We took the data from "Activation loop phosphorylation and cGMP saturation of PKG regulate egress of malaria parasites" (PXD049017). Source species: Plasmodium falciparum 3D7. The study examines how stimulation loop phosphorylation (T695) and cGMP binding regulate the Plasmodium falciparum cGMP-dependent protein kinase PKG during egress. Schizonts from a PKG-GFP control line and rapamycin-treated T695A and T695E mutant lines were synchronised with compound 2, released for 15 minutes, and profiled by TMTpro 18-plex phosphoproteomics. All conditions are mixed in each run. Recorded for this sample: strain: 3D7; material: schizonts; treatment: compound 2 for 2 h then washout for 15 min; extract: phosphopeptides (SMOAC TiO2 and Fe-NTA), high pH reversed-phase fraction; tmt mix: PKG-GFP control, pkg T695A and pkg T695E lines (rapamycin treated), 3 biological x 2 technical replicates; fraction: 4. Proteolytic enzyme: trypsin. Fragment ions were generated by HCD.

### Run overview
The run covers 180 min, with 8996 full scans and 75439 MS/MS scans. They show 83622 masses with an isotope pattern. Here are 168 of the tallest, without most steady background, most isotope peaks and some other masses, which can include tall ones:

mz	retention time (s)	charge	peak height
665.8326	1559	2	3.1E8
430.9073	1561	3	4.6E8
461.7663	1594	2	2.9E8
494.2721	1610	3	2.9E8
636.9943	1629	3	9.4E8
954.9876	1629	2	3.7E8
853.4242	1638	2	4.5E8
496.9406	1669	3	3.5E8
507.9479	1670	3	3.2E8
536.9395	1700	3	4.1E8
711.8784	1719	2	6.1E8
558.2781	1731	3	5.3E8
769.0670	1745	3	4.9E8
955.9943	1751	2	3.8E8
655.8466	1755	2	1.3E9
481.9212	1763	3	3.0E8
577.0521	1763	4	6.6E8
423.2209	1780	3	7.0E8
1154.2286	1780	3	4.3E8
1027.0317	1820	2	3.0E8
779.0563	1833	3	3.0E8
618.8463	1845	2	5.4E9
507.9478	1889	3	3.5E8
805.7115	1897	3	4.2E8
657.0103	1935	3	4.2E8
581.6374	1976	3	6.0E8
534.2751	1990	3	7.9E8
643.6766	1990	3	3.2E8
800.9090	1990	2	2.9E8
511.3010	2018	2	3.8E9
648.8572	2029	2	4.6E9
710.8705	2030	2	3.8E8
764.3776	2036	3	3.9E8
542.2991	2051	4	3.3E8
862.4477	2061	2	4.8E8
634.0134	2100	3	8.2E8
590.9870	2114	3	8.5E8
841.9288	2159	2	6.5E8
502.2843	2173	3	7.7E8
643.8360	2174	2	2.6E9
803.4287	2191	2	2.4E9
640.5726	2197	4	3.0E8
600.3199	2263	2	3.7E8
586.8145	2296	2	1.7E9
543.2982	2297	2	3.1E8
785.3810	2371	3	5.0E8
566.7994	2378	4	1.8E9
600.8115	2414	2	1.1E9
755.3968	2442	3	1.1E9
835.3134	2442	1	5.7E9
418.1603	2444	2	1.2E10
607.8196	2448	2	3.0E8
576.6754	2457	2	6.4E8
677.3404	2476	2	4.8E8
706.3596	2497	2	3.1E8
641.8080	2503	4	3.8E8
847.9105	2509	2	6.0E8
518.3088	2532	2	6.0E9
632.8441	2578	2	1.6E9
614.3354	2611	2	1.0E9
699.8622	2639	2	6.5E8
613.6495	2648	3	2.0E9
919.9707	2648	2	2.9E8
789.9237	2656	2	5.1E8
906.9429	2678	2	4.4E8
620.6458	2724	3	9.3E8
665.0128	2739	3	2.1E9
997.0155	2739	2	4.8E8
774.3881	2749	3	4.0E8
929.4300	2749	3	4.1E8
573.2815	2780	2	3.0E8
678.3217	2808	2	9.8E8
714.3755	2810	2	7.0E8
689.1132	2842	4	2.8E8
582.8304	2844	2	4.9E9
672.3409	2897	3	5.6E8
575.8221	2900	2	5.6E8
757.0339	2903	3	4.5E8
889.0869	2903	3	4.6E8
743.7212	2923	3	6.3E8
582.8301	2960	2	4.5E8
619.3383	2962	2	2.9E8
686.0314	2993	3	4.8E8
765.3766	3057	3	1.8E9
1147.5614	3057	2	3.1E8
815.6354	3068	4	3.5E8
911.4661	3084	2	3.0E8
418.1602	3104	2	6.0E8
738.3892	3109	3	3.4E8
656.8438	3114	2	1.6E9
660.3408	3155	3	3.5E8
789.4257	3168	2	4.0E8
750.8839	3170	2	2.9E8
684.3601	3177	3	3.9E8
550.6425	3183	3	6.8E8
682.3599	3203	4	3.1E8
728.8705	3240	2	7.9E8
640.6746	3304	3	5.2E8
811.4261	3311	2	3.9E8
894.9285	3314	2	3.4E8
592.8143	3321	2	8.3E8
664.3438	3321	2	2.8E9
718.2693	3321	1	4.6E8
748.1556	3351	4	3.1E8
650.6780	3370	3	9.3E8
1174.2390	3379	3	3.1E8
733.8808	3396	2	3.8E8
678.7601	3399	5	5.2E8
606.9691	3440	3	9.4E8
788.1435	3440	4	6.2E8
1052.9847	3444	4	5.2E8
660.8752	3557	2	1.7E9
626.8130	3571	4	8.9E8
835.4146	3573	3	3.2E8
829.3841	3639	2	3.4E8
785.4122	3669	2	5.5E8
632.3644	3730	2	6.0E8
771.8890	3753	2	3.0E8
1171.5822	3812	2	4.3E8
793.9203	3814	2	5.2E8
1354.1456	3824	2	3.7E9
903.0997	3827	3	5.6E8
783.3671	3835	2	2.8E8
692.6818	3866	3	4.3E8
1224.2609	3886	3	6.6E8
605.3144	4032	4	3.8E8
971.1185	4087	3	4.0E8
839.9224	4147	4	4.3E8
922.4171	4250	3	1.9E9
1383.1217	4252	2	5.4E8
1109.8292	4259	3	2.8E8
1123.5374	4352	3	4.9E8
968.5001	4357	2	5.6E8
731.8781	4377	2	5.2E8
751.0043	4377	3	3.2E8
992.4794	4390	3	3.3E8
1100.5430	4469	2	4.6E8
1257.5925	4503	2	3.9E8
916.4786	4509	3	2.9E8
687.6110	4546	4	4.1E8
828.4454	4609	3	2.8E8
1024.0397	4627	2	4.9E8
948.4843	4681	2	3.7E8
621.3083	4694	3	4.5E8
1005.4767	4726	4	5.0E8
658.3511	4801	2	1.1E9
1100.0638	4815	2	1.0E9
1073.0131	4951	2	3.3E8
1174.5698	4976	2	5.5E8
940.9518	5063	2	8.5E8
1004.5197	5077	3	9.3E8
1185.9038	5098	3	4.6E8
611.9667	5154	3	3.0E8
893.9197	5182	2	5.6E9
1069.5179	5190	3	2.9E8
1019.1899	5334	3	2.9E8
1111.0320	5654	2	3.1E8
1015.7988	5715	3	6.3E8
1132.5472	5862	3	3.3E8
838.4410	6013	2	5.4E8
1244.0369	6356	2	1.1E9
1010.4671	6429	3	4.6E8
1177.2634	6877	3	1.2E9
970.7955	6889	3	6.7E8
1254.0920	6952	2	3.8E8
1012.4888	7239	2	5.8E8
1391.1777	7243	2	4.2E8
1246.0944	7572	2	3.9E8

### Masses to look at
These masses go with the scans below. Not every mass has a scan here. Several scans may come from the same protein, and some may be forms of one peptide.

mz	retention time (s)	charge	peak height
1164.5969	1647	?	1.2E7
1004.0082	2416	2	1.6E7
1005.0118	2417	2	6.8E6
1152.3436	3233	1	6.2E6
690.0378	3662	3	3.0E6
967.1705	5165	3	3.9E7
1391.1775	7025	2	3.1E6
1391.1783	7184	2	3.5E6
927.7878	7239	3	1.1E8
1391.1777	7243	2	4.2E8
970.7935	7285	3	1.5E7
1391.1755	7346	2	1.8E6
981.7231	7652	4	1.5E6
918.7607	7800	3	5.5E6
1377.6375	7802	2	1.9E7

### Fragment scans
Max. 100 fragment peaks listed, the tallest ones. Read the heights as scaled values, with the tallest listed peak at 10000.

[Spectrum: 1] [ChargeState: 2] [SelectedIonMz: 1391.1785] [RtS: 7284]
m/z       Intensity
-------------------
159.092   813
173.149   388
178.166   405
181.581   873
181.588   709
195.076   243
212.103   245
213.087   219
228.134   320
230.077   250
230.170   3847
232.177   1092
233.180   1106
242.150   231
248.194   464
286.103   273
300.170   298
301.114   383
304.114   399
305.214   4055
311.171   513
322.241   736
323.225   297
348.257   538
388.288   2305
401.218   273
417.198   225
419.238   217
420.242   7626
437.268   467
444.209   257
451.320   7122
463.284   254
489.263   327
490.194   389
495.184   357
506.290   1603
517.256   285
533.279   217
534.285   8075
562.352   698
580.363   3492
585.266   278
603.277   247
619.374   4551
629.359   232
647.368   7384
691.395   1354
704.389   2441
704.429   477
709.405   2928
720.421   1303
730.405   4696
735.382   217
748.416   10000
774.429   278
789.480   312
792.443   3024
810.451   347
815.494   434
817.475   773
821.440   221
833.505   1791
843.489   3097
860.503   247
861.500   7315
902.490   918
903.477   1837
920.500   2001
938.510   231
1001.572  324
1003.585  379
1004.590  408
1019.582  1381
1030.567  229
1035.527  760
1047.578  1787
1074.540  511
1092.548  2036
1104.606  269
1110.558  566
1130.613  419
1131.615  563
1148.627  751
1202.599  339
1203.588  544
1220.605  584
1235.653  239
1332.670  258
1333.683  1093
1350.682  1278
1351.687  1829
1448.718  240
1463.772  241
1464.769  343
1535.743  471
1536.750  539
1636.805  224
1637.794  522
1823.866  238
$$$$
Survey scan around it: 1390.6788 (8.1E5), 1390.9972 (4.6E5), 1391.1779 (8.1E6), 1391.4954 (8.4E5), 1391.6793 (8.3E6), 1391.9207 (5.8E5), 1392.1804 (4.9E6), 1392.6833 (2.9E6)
Assignments: imm W at 159.092 | int. NL at 228.134 | int. LQ at 242.150 | int. TSD-H2O at 286.103 | int. LW at 300.170 | int. QGD at 301.114 | int. TSD at 304.114 | intact tag at 305.214 | int. TLW at 401.218 | int. TSDL at 417.198 | b1 at 420.242 | int. SDLQ at 444.209 | y1 at 451.320 | int. WTSD at 490.194 | a2 at 506.290 | b2-NH3 at 517.256 | b2 at 534.285 | y2-H2O at 562.352 | y2 at 580.363 | a3 at 619.374 | b3-H2O at 629.359 | b3 at 647.368 | y3-H2O at 691.395 | y3 at 709.405 | a4 at 720.421 | b4-H2O at 730.405 | b4 at 748.416 | y4-H3PO4 at 792.443 | a5 at 833.505 | b5-H2O at 843.489 | b5 at 861.500 | y5-H3PO4 at 920.500 | a6 at 1019.582 | y6-H3PO4 at 1035.527 | b6 at 1047.578 | y7-H3PO4 at 1092.548 | b7-H2O at 1130.613 | b7-H2O isotope at 1131.615 | b7 at 1148.627 | y8-H3PO4 at 1220.605 | b8 at 1235.653 | b9-H2O at 1332.670 | b9 at 1350.682 | b9 isotope at 1351.687 | y10-H3PO4 at 1448.718 | b10 at 1463.772 | b10 isotope at 1464.769 | y11-H3PO4 at 1535.743 | y11-H3PO4 isotope at 1536.750 | y12-H3PO4 at 1636.805
Candidate sequences:
#1 [+304.2071]-DNLTLWTSDLQGDQT[+79.9663]EEK[+304.2071] (99%)

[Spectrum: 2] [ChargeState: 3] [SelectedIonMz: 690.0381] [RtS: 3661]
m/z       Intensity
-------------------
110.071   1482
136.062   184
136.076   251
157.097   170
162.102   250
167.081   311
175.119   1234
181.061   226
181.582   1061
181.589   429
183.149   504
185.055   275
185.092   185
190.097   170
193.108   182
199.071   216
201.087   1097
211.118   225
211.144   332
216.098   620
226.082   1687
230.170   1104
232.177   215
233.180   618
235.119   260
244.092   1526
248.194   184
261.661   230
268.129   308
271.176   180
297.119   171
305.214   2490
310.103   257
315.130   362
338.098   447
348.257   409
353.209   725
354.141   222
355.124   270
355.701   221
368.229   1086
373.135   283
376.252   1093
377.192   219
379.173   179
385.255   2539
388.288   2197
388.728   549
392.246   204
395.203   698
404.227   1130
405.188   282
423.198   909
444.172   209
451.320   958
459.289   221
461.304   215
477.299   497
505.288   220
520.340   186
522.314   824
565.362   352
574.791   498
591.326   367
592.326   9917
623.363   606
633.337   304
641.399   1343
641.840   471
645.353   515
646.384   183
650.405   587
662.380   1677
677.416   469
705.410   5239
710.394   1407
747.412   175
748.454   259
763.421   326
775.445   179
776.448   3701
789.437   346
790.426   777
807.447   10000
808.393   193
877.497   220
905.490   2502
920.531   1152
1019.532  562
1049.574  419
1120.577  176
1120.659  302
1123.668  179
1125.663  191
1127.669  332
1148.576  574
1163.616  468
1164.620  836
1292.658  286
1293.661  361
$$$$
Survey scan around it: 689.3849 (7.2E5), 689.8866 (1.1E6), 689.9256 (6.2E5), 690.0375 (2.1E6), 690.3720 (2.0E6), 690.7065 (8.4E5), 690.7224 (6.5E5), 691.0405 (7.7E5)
Assignments: imm H at 110.071 | int. PS-CO at 157.097 | int. PS-H2O at 167.081 | y1 at 175.119 | int. LP-CO at 183.149 | int. PS at 185.092 | int. AE at 201.087 | int. LP at 211.144 | int. EN-CO at 216.098 | int. EN-H2O at 226.082 | int. HP at 235.119 | int. EN at 244.092 | y4 2+ at 261.661 | y2-NH3 at 271.176 | int. AEN-H2O at 297.119 | intact tag at 305.214 | int. AEN at 315.130 | a1 at 348.257 | int. ENE-H2O at 355.124 | y6 2+ at 355.701 | y3-NH3 at 368.229 | int. ENE at 373.135 | b1 at 376.252 | y3 at 385.255 | y7 2+ at 404.227 | int. PSTH at 423.198 | int. AENE at 444.172 | b2-H2O at 459.289 | b2 at 477.299 | y4-NH3 at 505.288 | y4 at 522.314 | b3 at 592.326 | y5 at 623.363 | int. PSTHPI at 633.337 | a4 at 677.416 | b4 at 705.410 | y6 at 710.394 | a5 at 748.454 | b5 at 776.448 | y7-H2O at 789.437 | y7-NH3 at 790.426 | y7 at 807.447 | a6 at 877.497 | b6 at 905.490 | y8 at 920.531 | b7 at 1019.532 | y9 at 1049.574 | a8 at 1120.577 | b8 at 1148.576 | y10 at 1163.616 | y11 at 1292.658 | y11 isotope at 1293.661
Candidate sequences:
#1 [+304.2071]-ATDIAENELPSTHPIR (99%)

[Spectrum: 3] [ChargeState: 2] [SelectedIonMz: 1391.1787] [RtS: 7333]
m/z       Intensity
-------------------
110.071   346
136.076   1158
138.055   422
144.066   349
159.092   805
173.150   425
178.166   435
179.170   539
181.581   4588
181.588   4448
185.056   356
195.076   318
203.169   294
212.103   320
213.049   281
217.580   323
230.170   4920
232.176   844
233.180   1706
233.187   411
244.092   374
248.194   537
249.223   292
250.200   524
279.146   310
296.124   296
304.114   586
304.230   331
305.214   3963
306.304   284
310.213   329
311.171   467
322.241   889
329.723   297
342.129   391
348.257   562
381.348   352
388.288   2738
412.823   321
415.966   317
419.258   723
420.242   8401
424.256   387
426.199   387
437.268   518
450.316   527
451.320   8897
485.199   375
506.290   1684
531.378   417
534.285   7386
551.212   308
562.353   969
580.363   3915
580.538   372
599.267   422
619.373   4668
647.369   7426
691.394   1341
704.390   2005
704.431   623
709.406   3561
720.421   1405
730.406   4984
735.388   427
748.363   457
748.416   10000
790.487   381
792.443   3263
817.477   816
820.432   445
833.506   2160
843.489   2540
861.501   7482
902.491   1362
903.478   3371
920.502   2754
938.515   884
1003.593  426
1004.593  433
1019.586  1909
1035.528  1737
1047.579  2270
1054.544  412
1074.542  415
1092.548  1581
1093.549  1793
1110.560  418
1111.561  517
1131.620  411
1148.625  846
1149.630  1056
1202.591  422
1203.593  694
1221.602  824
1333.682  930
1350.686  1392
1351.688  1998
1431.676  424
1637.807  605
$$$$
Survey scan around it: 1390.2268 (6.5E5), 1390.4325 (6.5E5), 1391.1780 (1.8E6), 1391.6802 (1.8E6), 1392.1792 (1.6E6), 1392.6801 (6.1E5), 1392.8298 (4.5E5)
Same precursor as scan 1. The peaks in common include scan 1's b4, b5, b6, b7, b9, y1, y2 and y3.
Assignments: imm W at 159.092 | int. DQ at 244.092 | int. TSD at 304.114 | intact tag at 305.214 | b1 at 420.242 | y1 at 451.320 | a2 at 506.290 | b2 at 534.285 | y2-H2O at 562.353 | y2 at 580.363 | a3 at 619.373 | b3 at 647.369 | y3-H2O at 691.394 | y3 at 709.406 | a4 at 720.421 | b4-H2O at 730.406 | b4 at 748.416 | y4-H3PO4 at 792.443 | a5 at 833.506 | b5-H2O at 843.489 | b5 at 861.501 | y5-H3PO4 at 920.502 | a6 at 1019.586 | y6-H3PO4 at 1035.528 | b6 at 1047.579 | y7-H3PO4 at 1092.548 | y7-H3PO4 isotope at 1093.549 | b7 at 1148.625 | b7 isotope at 1149.630 | b9 at 1350.686 | b9 isotope at 1351.688 | y9 at 1431.676
Candidate sequences:
#1 [+304.2071]-DNLTLWTSDLQGDQT[+79.9663]EEK[+304.2071] (95%)

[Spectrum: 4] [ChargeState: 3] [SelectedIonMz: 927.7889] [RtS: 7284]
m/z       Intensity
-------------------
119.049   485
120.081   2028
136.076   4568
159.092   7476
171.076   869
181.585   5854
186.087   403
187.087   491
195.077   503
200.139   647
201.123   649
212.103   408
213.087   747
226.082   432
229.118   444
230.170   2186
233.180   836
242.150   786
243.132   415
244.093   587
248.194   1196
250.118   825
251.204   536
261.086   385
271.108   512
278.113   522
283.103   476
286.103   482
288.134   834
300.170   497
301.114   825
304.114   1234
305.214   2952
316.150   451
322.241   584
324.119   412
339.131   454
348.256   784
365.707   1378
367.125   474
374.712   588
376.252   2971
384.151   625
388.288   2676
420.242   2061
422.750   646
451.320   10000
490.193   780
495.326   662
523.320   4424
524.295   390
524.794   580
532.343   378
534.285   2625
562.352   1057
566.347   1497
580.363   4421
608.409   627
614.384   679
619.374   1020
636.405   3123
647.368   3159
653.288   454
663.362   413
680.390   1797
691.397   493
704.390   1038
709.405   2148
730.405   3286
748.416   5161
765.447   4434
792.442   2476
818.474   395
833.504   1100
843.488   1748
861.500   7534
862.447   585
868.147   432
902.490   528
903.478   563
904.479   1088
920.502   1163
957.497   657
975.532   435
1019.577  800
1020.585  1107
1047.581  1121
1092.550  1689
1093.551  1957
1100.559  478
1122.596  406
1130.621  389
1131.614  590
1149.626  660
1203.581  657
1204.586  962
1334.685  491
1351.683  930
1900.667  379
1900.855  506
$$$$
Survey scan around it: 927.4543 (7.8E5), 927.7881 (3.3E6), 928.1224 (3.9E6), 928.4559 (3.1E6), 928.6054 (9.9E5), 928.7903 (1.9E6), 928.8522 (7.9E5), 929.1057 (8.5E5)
The same neutral mass as scan 3, in a different charge state. Shared peaks include scan 3's b2, b3, b4, b5, b6, y1, y2 and y3.
Assignments: imm W at 159.092 | int. QG at 186.087 | int. DL-CO at 201.123 | int. DL at 229.118 | int. LQ at 242.150 | int. DQ at 244.093 | int. TSD-H2O at 286.103 | int. WT at 288.134 | int. LW at 300.170 | int. QGD at 301.114 | int. TSD at 304.114 | intact tag at 305.214 | int. SDL at 316.150 | b1 at 420.242 | y1 at 451.320 | int. WTSD at 490.193 | b2 at 534.285 | y2-H2O at 562.352 | y2 at 580.363 | a3 at 619.374 | b3 at 647.368 | y3-H2O at 691.397 | y3 at 709.405 | b4-H2O at 730.405 | b4 at 748.416 | y4-H3PO4 at 792.442 | a5 at 833.504 | b5-H2O at 843.488 | b5 at 861.500 | y5-H3PO4 at 920.502 | b6 at 1047.581 | y7-H3PO4 at 1092.550 | y7-H3PO4 isotope at 1093.551 | b7-H2O at 1130.621
Candidate sequences:
#1 [+304.2071]-DNLTLWTSDLQGDQT[+79.9663]EEK[+304.2071] (98%)

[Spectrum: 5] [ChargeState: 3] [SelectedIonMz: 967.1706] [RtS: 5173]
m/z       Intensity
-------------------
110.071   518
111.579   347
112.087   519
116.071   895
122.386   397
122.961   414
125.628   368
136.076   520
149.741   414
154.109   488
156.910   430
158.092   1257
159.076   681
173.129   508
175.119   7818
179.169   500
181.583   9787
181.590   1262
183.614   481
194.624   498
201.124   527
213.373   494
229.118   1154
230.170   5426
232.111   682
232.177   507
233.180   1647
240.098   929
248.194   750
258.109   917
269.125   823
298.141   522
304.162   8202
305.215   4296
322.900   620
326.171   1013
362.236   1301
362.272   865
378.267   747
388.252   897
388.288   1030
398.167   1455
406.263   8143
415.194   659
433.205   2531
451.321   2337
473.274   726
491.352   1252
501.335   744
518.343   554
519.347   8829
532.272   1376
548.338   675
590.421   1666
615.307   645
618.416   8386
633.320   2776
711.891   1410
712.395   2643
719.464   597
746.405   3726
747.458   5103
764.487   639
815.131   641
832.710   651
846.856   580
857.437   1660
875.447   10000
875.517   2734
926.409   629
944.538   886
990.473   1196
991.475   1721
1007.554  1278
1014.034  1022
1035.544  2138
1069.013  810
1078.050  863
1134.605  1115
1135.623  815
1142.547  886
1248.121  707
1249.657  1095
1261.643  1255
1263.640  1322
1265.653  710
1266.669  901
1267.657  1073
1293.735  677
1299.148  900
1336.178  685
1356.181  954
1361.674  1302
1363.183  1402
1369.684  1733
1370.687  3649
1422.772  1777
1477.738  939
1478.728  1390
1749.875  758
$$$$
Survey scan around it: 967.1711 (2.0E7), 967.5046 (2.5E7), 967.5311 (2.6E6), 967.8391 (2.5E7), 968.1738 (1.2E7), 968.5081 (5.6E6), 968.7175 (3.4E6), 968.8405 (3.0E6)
Assignments: imm R-NH3 at 112.087 | y1-NH3 at 158.092 | int. TV-CO at 173.129 | y1 at 175.119 | int. TV at 201.124 | int. VE at 229.118 | int. EQ-H2O at 240.098 | int. EQ at 258.109 | y2 at 304.162 | intact tag at 305.215 | a1 at 378.267 | b1 at 406.263 | y3-H2O at 415.194 | y3 at 433.205 | a2 at 491.352 | b2-H2O at 501.335 | b2 at 519.347 | y4 at 532.272 | int. DK[+304.2071] at 548.338 | a3 at 590.421 | y5-H2O at 615.307 | b3 at 618.416 | y5 at 633.320 | y9 2+ at 711.891 | a4 at 719.464 | y6 at 746.405 | b4 at 747.458 | y7-H2O at 857.437 | y7 at 875.447 | b5 at 875.517 | y8 at 990.473 | a6 at 1007.554 | b6 at 1035.544 | b7 at 1134.605 | y9 at 1422.772 | b10 at 1477.738
Candidate sequences:
#1 [+304.2071]-TLVEQC[+57.0215]VNNDK[+304.2071]DELTVEER (99%)

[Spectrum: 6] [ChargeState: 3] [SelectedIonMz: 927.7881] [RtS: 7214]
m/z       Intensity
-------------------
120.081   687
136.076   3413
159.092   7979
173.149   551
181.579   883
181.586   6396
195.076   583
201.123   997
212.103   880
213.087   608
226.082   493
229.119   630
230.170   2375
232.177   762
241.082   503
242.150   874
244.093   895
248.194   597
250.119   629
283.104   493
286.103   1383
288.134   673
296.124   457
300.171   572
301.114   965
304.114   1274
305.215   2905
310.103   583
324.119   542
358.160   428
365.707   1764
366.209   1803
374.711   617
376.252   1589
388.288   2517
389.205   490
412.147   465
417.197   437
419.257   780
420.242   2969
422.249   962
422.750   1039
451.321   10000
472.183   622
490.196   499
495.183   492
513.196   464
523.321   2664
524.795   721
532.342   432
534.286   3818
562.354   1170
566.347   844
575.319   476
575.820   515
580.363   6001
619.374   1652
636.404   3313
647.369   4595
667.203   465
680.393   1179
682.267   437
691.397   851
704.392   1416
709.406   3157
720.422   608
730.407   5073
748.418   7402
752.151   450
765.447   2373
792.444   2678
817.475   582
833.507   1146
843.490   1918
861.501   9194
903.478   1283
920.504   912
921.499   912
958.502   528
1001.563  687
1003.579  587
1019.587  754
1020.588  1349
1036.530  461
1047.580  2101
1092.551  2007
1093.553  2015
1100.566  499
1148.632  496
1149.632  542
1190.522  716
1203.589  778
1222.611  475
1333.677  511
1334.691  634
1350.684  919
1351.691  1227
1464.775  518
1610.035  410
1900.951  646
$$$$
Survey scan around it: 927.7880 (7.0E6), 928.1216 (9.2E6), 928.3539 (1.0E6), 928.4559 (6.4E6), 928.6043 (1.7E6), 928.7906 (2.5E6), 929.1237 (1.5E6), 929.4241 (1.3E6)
The same neutral mass as scan 1, in a different charge state. Shared peaks include scan 1's b4, b5, b6, b7, b9, y1, y2 and y3.
Assignments: imm W at 159.092 | int. DL-CO at 201.123 | int. DL at 229.119 | int. LQ at 242.150 | int. DQ at 244.093 | int. TSD-H2O at 286.103 | int. WT at 288.134 | int. LW at 300.171 | int. QGD at 301.114 | int. TSD at 304.114 | intact tag at 305.215 | int. TSDL at 417.197 | b1 at 420.242 | y1 at 451.321 | int. WTSD at 490.196 | b2 at 534.286 | y2-H2O at 562.354 | y2 at 580.363 | a3 at 619.374 | b3 at 647.369 | y3-H2O at 691.397 | y3 at 709.406 | a4 at 720.422 | b4-H2O at 730.407 | b4 at 748.418 | y4-H3PO4 at 792.444 | a5 at 833.507 | b5-H2O at 843.490 | b5 at 861.501 | y5-H3PO4 at 920.504 | y5-H3PO4 isotope at 921.499 | a6 at 1019.587 | b6 at 1047.580 | y7-H3PO4 at 1092.551 | y7-H3PO4 isotope at 1093.553 | b7 at 1148.632 | b7 isotope at 1149.632 | y7 at 1190.522 | b9 at 1350.684 | b9 isotope at 1351.691
Candidate sequences:
#1 [+304.2071]-DNLTLWTSDLQGDQT[+79.9663]EEK[+304.2071] (99%)

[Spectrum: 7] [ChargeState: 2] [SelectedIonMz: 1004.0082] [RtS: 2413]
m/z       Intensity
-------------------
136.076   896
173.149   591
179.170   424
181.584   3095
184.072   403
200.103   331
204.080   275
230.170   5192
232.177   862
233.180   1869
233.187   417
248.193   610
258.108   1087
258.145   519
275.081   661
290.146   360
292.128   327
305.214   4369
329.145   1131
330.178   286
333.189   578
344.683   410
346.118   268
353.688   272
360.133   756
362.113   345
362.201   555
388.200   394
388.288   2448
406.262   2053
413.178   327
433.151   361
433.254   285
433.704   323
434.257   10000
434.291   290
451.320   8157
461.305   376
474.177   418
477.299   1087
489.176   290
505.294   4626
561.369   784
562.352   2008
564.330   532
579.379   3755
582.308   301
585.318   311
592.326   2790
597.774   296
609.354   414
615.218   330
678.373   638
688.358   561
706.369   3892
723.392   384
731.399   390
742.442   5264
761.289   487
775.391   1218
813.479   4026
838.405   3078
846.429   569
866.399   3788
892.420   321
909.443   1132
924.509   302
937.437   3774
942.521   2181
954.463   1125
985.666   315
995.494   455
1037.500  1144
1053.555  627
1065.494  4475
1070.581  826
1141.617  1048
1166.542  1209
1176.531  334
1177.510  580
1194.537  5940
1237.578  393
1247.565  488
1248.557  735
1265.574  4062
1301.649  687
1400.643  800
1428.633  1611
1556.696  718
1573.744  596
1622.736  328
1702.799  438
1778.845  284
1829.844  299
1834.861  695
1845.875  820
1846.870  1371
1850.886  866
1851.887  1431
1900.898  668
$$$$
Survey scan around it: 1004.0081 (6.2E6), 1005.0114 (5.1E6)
Assignments: imm Y at 136.076 | int. AQ at 200.103 | int. QE at 258.108 | int. NC[+57.0215] at 275.081 | int. YQ at 292.128 | intact tag at 305.214 | int. AQE at 329.145 | int. NC[+57.0215]A at 346.118 | int. C[+57.0215]AQ at 360.133 | int. SNC[+57.0215] at 362.113 | a1 at 406.262 | int. ASNC[+57.0215] at 433.151 | b1 at 434.257 | y1-NH3 at 434.291 | y1 at 451.320 | int. NC[+57.0215]AQ at 474.177 | a2 at 477.299 | int. C[+57.0215]AQE at 489.176 | b2 at 505.294 | y2-H2O at 561.369 | y2-NH3 at 562.352 | a3 at 564.330 | y2 at 579.379 | b3 at 592.326 | a4 at 678.373 | b4-H2O at 688.358 | b4 at 706.369 | y3 at 742.442 | y4 at 813.479 | a5 at 838.405 | b5 at 866.399 | a6 at 909.443 | y5-H2O at 924.509 | b6 at 937.437 | y5 at 942.521 | precursor-NH3 2+ at 995.494 | a7 at 1037.500 | y6-NH3 at 1053.555 | b7 at 1065.494 | y6 at 1070.581 | y7 at 1141.617 | a8 at 1166.542 | b8-H2O at 1176.531 | b8-NH3 at 1177.510 | b8 at 1194.537 | a9 at 1237.578 | b9-H2O at 1247.565 | b9-NH3 at 1248.557 | b9 at 1265.574 | y8 at 1301.649 | a10 at 1400.643 | b10 at 1428.633 | b11 at 1556.696
Candidate sequences:
#1 [+304.2071]-EASNC[+57.0215]AQEAYQK[+304.2071] (99%)

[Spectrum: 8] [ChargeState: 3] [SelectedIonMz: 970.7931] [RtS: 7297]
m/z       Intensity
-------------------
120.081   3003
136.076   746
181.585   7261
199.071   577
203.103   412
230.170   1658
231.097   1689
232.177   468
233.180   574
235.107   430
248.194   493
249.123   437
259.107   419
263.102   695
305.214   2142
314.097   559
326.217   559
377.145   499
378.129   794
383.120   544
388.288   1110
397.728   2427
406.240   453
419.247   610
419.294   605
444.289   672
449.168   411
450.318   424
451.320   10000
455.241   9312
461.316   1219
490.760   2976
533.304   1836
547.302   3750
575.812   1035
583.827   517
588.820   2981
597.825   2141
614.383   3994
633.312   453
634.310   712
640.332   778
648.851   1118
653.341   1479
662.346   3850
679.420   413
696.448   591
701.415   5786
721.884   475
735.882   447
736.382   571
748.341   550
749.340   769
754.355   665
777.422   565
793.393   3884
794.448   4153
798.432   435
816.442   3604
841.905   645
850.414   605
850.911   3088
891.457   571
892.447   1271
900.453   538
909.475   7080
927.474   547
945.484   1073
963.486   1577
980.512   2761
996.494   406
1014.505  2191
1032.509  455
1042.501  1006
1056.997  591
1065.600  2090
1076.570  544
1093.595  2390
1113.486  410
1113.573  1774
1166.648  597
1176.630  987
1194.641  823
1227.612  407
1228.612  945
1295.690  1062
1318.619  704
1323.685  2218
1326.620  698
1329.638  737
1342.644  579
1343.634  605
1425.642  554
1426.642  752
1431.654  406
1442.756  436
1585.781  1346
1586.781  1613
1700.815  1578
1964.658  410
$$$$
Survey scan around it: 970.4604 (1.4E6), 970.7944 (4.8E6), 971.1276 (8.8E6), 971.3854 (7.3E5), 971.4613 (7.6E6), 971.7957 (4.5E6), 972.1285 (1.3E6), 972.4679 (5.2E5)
Assignments: imm F at 120.081 | imm Y at 136.076 | int. TE-CO at 203.103 | int. TE at 231.097 | int. FD-CO at 235.107 | int. FD at 263.102 | intact tag at 305.214 | int. FDN at 377.145 | int. FDD at 378.129 | b4 2+ at 397.728 | int. AFDD at 449.168 | y1 at 451.320 | b5 2+ at 455.241 | b1 at 461.316 | b6 2+ at 490.760 | b7 2+ at 547.302 | b8-H2O 2+ at 588.820 | b8 2+ at 597.825 | y2 at 614.383 | b9-H2O 2+ at 653.341 | b9 2+ at 662.346 | b3 at 679.420 | y3 at 701.415 | b10 2+ at 735.882 | b10 2+ isotope at 736.382 | b4-NH3 at 777.422 | b11 2+ at 793.393 | b4 at 794.448 | y4-H2O at 798.432 | y4 at 816.442 | b12-NH3 2+ at 841.905 | b12 2+ at 850.414 | b5-H2O at 891.457 | b5-NH3 at 892.447 | b5 at 909.475 | y5-H2O at 927.474 | y5 at 945.484 | b6-NH3 at 963.486 | b6 at 980.512 | y6-H3PO4 at 1014.505 | a7 at 1065.600 | b7-NH3 at 1076.570 | b7 at 1093.595 | y7-H3PO4 at 1113.573 | a8 at 1166.648 | b8-H2O at 1176.630 | b8 at 1194.641 | y8-H3PO4 at 1227.612 | a9 at 1295.690 | b9 at 1323.685 | y9-H3PO4 at 1342.644 | b11 at 1585.781 | b11 isotope at 1586.781
Candidate sequences:
#1 [+304.2071]-RAFDDAITEFDNVS[+79.9663]EDSYK[+304.2071] (99%)

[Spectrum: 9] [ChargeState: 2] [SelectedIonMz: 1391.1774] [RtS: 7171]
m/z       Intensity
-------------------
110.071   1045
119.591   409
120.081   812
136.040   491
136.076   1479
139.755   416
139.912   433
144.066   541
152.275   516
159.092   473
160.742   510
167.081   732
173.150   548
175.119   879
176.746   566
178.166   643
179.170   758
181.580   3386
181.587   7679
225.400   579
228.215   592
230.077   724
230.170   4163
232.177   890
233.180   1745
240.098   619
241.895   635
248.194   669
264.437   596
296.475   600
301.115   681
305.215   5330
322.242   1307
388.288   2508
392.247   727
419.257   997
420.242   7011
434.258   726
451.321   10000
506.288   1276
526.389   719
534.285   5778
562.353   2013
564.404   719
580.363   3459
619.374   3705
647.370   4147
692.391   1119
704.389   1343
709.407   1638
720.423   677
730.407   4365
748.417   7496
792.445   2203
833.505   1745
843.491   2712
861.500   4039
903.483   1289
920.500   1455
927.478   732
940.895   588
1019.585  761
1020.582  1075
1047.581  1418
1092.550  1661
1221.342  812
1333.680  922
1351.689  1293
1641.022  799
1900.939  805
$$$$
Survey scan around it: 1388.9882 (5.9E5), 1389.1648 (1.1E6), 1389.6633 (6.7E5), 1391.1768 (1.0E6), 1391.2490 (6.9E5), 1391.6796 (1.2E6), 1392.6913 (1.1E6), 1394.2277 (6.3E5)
The same precursor as scan 1, but 2 min earlier. The peaks in common include that scan's b2, b3, b4, b5, b6, y1, y2 and y3.
Assignments: imm W at 159.092 | int. QGD at 301.115 | intact tag at 305.215 | a1 at 392.247 | b1 at 420.242 | y1 at 451.321 | a2 at 506.288 | b2 at 534.285 | y2-H2O at 562.353 | y2 at 580.363 | a3 at 619.374 | b3 at 647.370 | y3 at 709.407 | a4 at 720.423 | b4-H2O at 730.407 | b4 at 748.417 | y4-H3PO4 at 792.445 | a5 at 833.505 | b5-H2O at 843.491 | b5 at 861.500 | y5-H3PO4 at 920.500 | a6 at 1019.585 | b6 at 1047.581 | y7-H3PO4 at 1092.550
Candidate sequences:
#1 [+304.2071]-DNLTLWTSDLQGDQT[+79.9663]EEK[+304.2071] (98%)

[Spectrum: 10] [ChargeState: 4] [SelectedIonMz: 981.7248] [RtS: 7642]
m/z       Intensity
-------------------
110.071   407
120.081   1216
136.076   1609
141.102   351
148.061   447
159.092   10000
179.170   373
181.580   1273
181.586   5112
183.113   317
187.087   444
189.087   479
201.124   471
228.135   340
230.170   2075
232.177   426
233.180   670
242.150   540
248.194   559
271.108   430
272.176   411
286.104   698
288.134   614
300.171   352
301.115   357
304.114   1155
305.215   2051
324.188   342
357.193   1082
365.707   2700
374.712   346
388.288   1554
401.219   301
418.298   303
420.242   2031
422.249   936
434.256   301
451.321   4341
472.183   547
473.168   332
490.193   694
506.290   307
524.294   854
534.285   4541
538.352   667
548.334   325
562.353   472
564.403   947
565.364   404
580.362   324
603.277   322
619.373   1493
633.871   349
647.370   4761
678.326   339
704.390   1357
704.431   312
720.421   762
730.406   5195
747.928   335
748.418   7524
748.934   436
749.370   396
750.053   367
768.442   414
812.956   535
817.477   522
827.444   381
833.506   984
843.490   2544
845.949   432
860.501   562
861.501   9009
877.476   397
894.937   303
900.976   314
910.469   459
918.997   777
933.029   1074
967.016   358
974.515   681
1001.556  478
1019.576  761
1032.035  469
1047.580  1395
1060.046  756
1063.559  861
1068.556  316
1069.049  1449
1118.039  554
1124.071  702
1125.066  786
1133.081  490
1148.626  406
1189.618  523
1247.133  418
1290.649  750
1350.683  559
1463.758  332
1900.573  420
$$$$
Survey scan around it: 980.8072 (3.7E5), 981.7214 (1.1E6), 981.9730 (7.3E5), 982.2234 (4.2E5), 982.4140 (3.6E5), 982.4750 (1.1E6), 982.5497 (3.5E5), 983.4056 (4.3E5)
Compared with scan 4, this peptide measures about 1142.53 Da heavier. Shared peaks include scan 4's b1, b2, b3, b4, b5 and b6.
Assignments: y1 at 148.061 | imm W at 159.092 | int. TS at 189.087 | int. NL at 228.135 | int. LQ at 242.150 | int. LW-CO at 272.176 | int. TSD-H2O at 286.104 | int. WT at 288.134 | int. LW at 300.171 | int. QGD at 301.115 | int. TSD at 304.114 | intact tag at 305.215 | int. TLW at 401.219 | b1 at 420.242 | int. WTSD at 490.193 | a2 at 506.290 | b2 at 534.285 | int. K[+304.2071]D at 548.334 | int. EK[+304.2071] at 562.353 | a3 at 619.373 | b3 at 647.370 | a4 at 720.421 | b4-H2O at 730.406 | b4 at 748.418 | y9-H3PO4 2+ at 812.956 | a5 at 833.506 | b5-H2O at 843.490 | b5 at 861.501 | y10-H3PO4 2+ at 877.476 | b6 at 1047.580 | y7-H3PO4 at 1063.559 | y14-H3PO4 2+ at 1118.039 | b7 at 1148.626 | b9 at 1350.683
Candidate sequences:
#1 [+304.2071]-DNLTLWTSDLQGDQT[+79.9663]EEK[+304.2071]S[+79.9663]K[+304.2071]DEGLE (98%)

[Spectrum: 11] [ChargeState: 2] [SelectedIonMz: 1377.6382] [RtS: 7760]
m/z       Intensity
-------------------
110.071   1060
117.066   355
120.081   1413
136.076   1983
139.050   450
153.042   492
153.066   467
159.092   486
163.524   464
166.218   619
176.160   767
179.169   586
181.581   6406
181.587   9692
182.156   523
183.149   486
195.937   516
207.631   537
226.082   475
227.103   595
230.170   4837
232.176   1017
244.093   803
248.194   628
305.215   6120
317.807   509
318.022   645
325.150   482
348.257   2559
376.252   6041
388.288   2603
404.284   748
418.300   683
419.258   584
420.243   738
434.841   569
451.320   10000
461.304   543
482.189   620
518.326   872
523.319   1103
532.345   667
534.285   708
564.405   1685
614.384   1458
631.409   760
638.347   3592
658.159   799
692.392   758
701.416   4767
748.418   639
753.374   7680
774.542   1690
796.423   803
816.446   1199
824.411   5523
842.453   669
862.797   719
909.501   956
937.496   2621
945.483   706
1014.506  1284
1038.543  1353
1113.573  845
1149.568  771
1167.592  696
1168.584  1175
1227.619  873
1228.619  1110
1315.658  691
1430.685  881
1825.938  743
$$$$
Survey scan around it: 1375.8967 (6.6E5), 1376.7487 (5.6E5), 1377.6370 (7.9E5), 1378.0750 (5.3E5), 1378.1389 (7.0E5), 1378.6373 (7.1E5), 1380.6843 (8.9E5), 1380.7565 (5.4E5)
Relative to scan 8, this peptide measures about 156.10 Da lighter. The peaks in common include that scan's y1, y2, y3, y4 and y5. Shifted by that mass: that scan's b3 to 523.319 (b2 here), b4 to 638.347 (b3 here), b5 to 753.374 (b4 here), b6 to 824.411 (b5 here), b7 to 937.496 (b6 here).
Assignments: imm F at 120.081 | imm Y at 136.076 | intact tag at 305.215 | a1 at 348.257 | b1 at 376.252 | y1 at 451.320 | b2 at 523.319 | y2 at 614.384 | b3 at 638.347 | y3 at 701.416 | b4 at 753.374 | y4 at 816.446 | b5 at 824.411 | a6 at 909.501 | b6 at 937.496 | y5 at 945.483 | y6-H3PO4 at 1014.506 | b7 at 1038.543 | y7-H3PO4 at 1113.573 | b8-H2O at 1149.568 | b8 at 1167.592 | y8-H3PO4 at 1227.619 | y8-H3PO4 isotope at 1228.619
Candidate sequences:
#1 [+304.2071]-AFDDAITEFDNVS[+79.9663]EDSYK[+304.2071] (99%)

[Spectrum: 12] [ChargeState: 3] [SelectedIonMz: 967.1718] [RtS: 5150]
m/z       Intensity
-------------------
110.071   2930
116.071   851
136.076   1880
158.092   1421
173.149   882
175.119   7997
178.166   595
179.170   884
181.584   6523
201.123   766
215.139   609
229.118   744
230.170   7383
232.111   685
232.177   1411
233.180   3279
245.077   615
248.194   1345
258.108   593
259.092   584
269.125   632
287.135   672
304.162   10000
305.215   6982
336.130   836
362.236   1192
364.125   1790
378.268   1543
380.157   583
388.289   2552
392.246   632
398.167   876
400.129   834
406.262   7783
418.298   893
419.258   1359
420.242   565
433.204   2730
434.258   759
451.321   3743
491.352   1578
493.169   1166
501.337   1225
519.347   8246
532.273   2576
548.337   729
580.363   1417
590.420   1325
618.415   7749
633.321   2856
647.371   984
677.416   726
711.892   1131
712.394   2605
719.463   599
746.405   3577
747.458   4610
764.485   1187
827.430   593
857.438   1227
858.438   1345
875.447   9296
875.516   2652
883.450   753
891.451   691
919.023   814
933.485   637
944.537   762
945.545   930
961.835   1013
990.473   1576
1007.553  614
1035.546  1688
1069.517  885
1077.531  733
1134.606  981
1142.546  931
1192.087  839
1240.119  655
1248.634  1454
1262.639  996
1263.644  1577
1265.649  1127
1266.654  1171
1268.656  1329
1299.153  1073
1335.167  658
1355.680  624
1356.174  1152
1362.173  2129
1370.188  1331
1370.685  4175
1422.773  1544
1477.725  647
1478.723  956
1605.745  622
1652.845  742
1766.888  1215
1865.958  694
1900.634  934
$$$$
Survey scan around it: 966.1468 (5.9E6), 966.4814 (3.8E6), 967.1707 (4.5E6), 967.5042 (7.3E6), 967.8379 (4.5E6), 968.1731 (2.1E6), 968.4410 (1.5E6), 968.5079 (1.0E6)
Same precursor as scan 5 and at about the same time. The peaks in common include scan 5's y3, y4, y5, y6, y7, y8, y9 and y9 2+.
Assignments: y1-NH3 at 158.092 | y1 at 175.119 | int. TV at 201.123 | int. LT at 215.139 | int. VE at 229.118 | int. DE at 245.077 | int. EQ at 258.108 | int. EE at 259.092 | y2-NH3 at 287.135 | y2 at 304.162 | intact tag at 305.215 | a1 at 378.268 | b1 at 406.262 | y3 at 433.204 | a2 at 491.352 | b2-H2O at 501.337 | b2 at 519.347 | y4 at 532.273 | int. DK[+304.2071] at 548.337 | a3 at 590.420 | b3 at 618.415 | y5 at 633.321 | y9 2+ at 711.892 | a4 at 719.463 | y6 at 746.405 | b4 at 747.458 | y7-H2O at 857.438 | y7-H2O isotope at 858.438 | y7 at 875.447 | b5 at 875.516 | y12 2+ at 883.450 | y8 at 990.473 | a6 at 1007.553 | b6 at 1035.546 | b7 at 1134.606 | y9 at 1422.773 | b10 at 1477.725 | b10 isotope at 1478.723
Candidate sequences:
#1 [+304.2071]-TLVEQC[+57.0215]VNNDK[+304.2071]DELTVEER (99%)

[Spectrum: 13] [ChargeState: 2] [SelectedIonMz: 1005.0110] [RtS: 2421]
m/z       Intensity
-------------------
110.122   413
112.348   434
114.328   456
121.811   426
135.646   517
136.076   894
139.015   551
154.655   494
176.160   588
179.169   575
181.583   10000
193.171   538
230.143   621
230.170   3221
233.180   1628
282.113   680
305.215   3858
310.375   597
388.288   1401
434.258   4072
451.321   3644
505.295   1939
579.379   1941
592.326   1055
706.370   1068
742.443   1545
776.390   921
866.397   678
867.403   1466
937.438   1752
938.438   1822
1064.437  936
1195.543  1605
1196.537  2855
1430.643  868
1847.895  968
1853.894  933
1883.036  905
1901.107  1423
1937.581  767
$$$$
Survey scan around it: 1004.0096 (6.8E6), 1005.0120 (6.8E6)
Assignments: imm Y at 136.076 | intact tag at 305.215 | b1 at 434.258 | y1 at 451.321 | b2 at 505.295 | y2 at 579.379 | b3 at 592.326 | b4 at 706.370 | y3 at 742.443 | b5 at 866.397 | b5 isotope at 867.403 | b6 at 937.438 | b6 isotope at 938.438
Candidate sequences:
#1 [+304.2071]-EASNC[+57.0215]AQEAYQK[+304.2071] selected as M+2 (98%)

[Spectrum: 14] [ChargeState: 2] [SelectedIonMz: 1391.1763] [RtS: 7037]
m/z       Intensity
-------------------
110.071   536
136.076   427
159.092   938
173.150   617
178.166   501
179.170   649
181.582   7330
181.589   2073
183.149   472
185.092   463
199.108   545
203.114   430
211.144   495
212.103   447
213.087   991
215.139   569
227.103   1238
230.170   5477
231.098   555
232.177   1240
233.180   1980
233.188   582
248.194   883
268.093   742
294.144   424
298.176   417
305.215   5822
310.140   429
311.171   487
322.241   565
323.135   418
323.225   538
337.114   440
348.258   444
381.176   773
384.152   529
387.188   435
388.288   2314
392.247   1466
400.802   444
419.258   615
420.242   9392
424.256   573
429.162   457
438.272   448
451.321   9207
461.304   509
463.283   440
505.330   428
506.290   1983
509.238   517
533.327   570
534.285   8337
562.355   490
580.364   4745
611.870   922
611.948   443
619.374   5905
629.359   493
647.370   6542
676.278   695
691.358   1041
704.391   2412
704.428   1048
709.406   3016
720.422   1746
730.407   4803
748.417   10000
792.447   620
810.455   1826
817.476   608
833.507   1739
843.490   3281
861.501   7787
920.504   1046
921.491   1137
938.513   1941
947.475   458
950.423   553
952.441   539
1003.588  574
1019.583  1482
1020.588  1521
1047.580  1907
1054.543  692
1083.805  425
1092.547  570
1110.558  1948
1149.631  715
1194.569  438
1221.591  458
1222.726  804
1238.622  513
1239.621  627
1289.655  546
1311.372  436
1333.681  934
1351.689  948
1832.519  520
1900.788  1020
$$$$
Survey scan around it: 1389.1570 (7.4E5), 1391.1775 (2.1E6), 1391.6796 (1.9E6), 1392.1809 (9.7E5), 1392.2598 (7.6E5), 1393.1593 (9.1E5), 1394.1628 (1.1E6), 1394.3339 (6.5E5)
Same precursor as scan 9, but 2 min earlier. A modification may sit on another residue here, which would move the fragments between the two sites. The peaks in common include scan 9's b2, b3, b4, b5, b6, y1, y2 and y3.
Assignments: imm W at 159.092 | int. TE-H2O at 213.087 | int. LT at 215.139 | int. TE at 231.098 | intact tag at 305.215 | a1 at 392.247 | b1 at 420.242 | y1 at 451.321 | a2 at 506.290 | b2 at 534.285 | y2-H2O at 562.355 | y2 at 580.364 | a3 at 619.374 | b3-H2O at 629.359 | b3 at 647.370 | y3 at 709.406 | a4 at 720.422 | b4-H2O at 730.407 | b4 at 748.417 | y4-H2O at 792.447 | y4 at 810.455 | a5 at 833.507 | b5-H2O at 843.490 | b5 at 861.501 | y5-H2O at 920.504 | y5-NH3 at 921.491 | y5 at 938.513 | a6 at 1019.583 | a6 isotope at 1020.588 | b6 at 1047.580 | y7-H2O at 1092.547 | y7 at 1110.558 | y8-NH3 at 1221.591 | y8 at 1238.622 | y8 isotope at 1239.621
Candidate sequences:
#1 [+304.2071]-DNLTLWTS[+79.9663]DLQGDQTEEK[+304.2071] (50%)
#2 [+304.2071]-DNLTLWT[+79.9663]SDLQGDQTEEK[+304.2071] (45%)

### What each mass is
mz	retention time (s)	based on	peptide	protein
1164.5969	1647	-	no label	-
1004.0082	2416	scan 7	[+304.2071]-EASNC[+57.0215]AQEAYQK[+304.2071]	14-3-3I
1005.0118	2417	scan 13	[+304.2071]-EASNC[+57.0215]AQEAYQK[+304.2071] selected as M+2	14-3-3I
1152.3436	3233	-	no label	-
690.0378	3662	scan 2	[+304.2071]-ATDIAENELPSTHPIR	14-3-3I
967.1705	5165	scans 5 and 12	[+304.2071]-TLVEQC[+57.0215]VNNDK[+304.2071]DELTVEER	14-3-3I
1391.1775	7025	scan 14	[+304.2071]-DNLTLWTS[+79.9663]DLQGDQTEEK[+304.2071] (site uncertain)	14-3-3I
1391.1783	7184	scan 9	[+304.2071]-DNLTLWTSDLQGDQT[+79.9663]EEK[+304.2071]	14-3-3I
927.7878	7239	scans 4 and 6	[+304.2071]-DNLTLWTSDLQGDQT[+79.9663]EEK[+304.2071]	14-3-3I
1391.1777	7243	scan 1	[+304.2071]-DNLTLWTSDLQGDQT[+79.9663]EEK[+304.2071]	14-3-3I
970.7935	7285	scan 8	[+304.2071]-RAFDDAITEFDNVS[+79.9663]EDSYK[+304.2071]	14-3-3I
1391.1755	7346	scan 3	[+304.2071]-DNLTLWTSDLQGDQT[+79.9663]EEK[+304.2071]	14-3-3I
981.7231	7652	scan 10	[+304.2071]-DNLTLWTSDLQGDQT[+79.9663]EEK[+304.2071]S[+79.9663]K[+304.2071]DEGLE	14-3-3I
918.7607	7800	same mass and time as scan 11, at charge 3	[+304.2071]-AFDDAITEFDNVS[+79.9663]EDSYK[+304.2071]	14-3-3I
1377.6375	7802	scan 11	[+304.2071]-AFDDAITEFDNVS[+79.9663]EDSYK[+304.2071]	14-3-3I

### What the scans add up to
- Scans 1, 2, 3, 4, 5, 6, 7, 8, 9, 10, 11, 12, 13 and 14: 7 peptides of 14-3-3 protein I (14-3-3I, C0H4V6). These scans cover residues 36-54, 155-182, 209-227 and 238-262 of its 262 residues.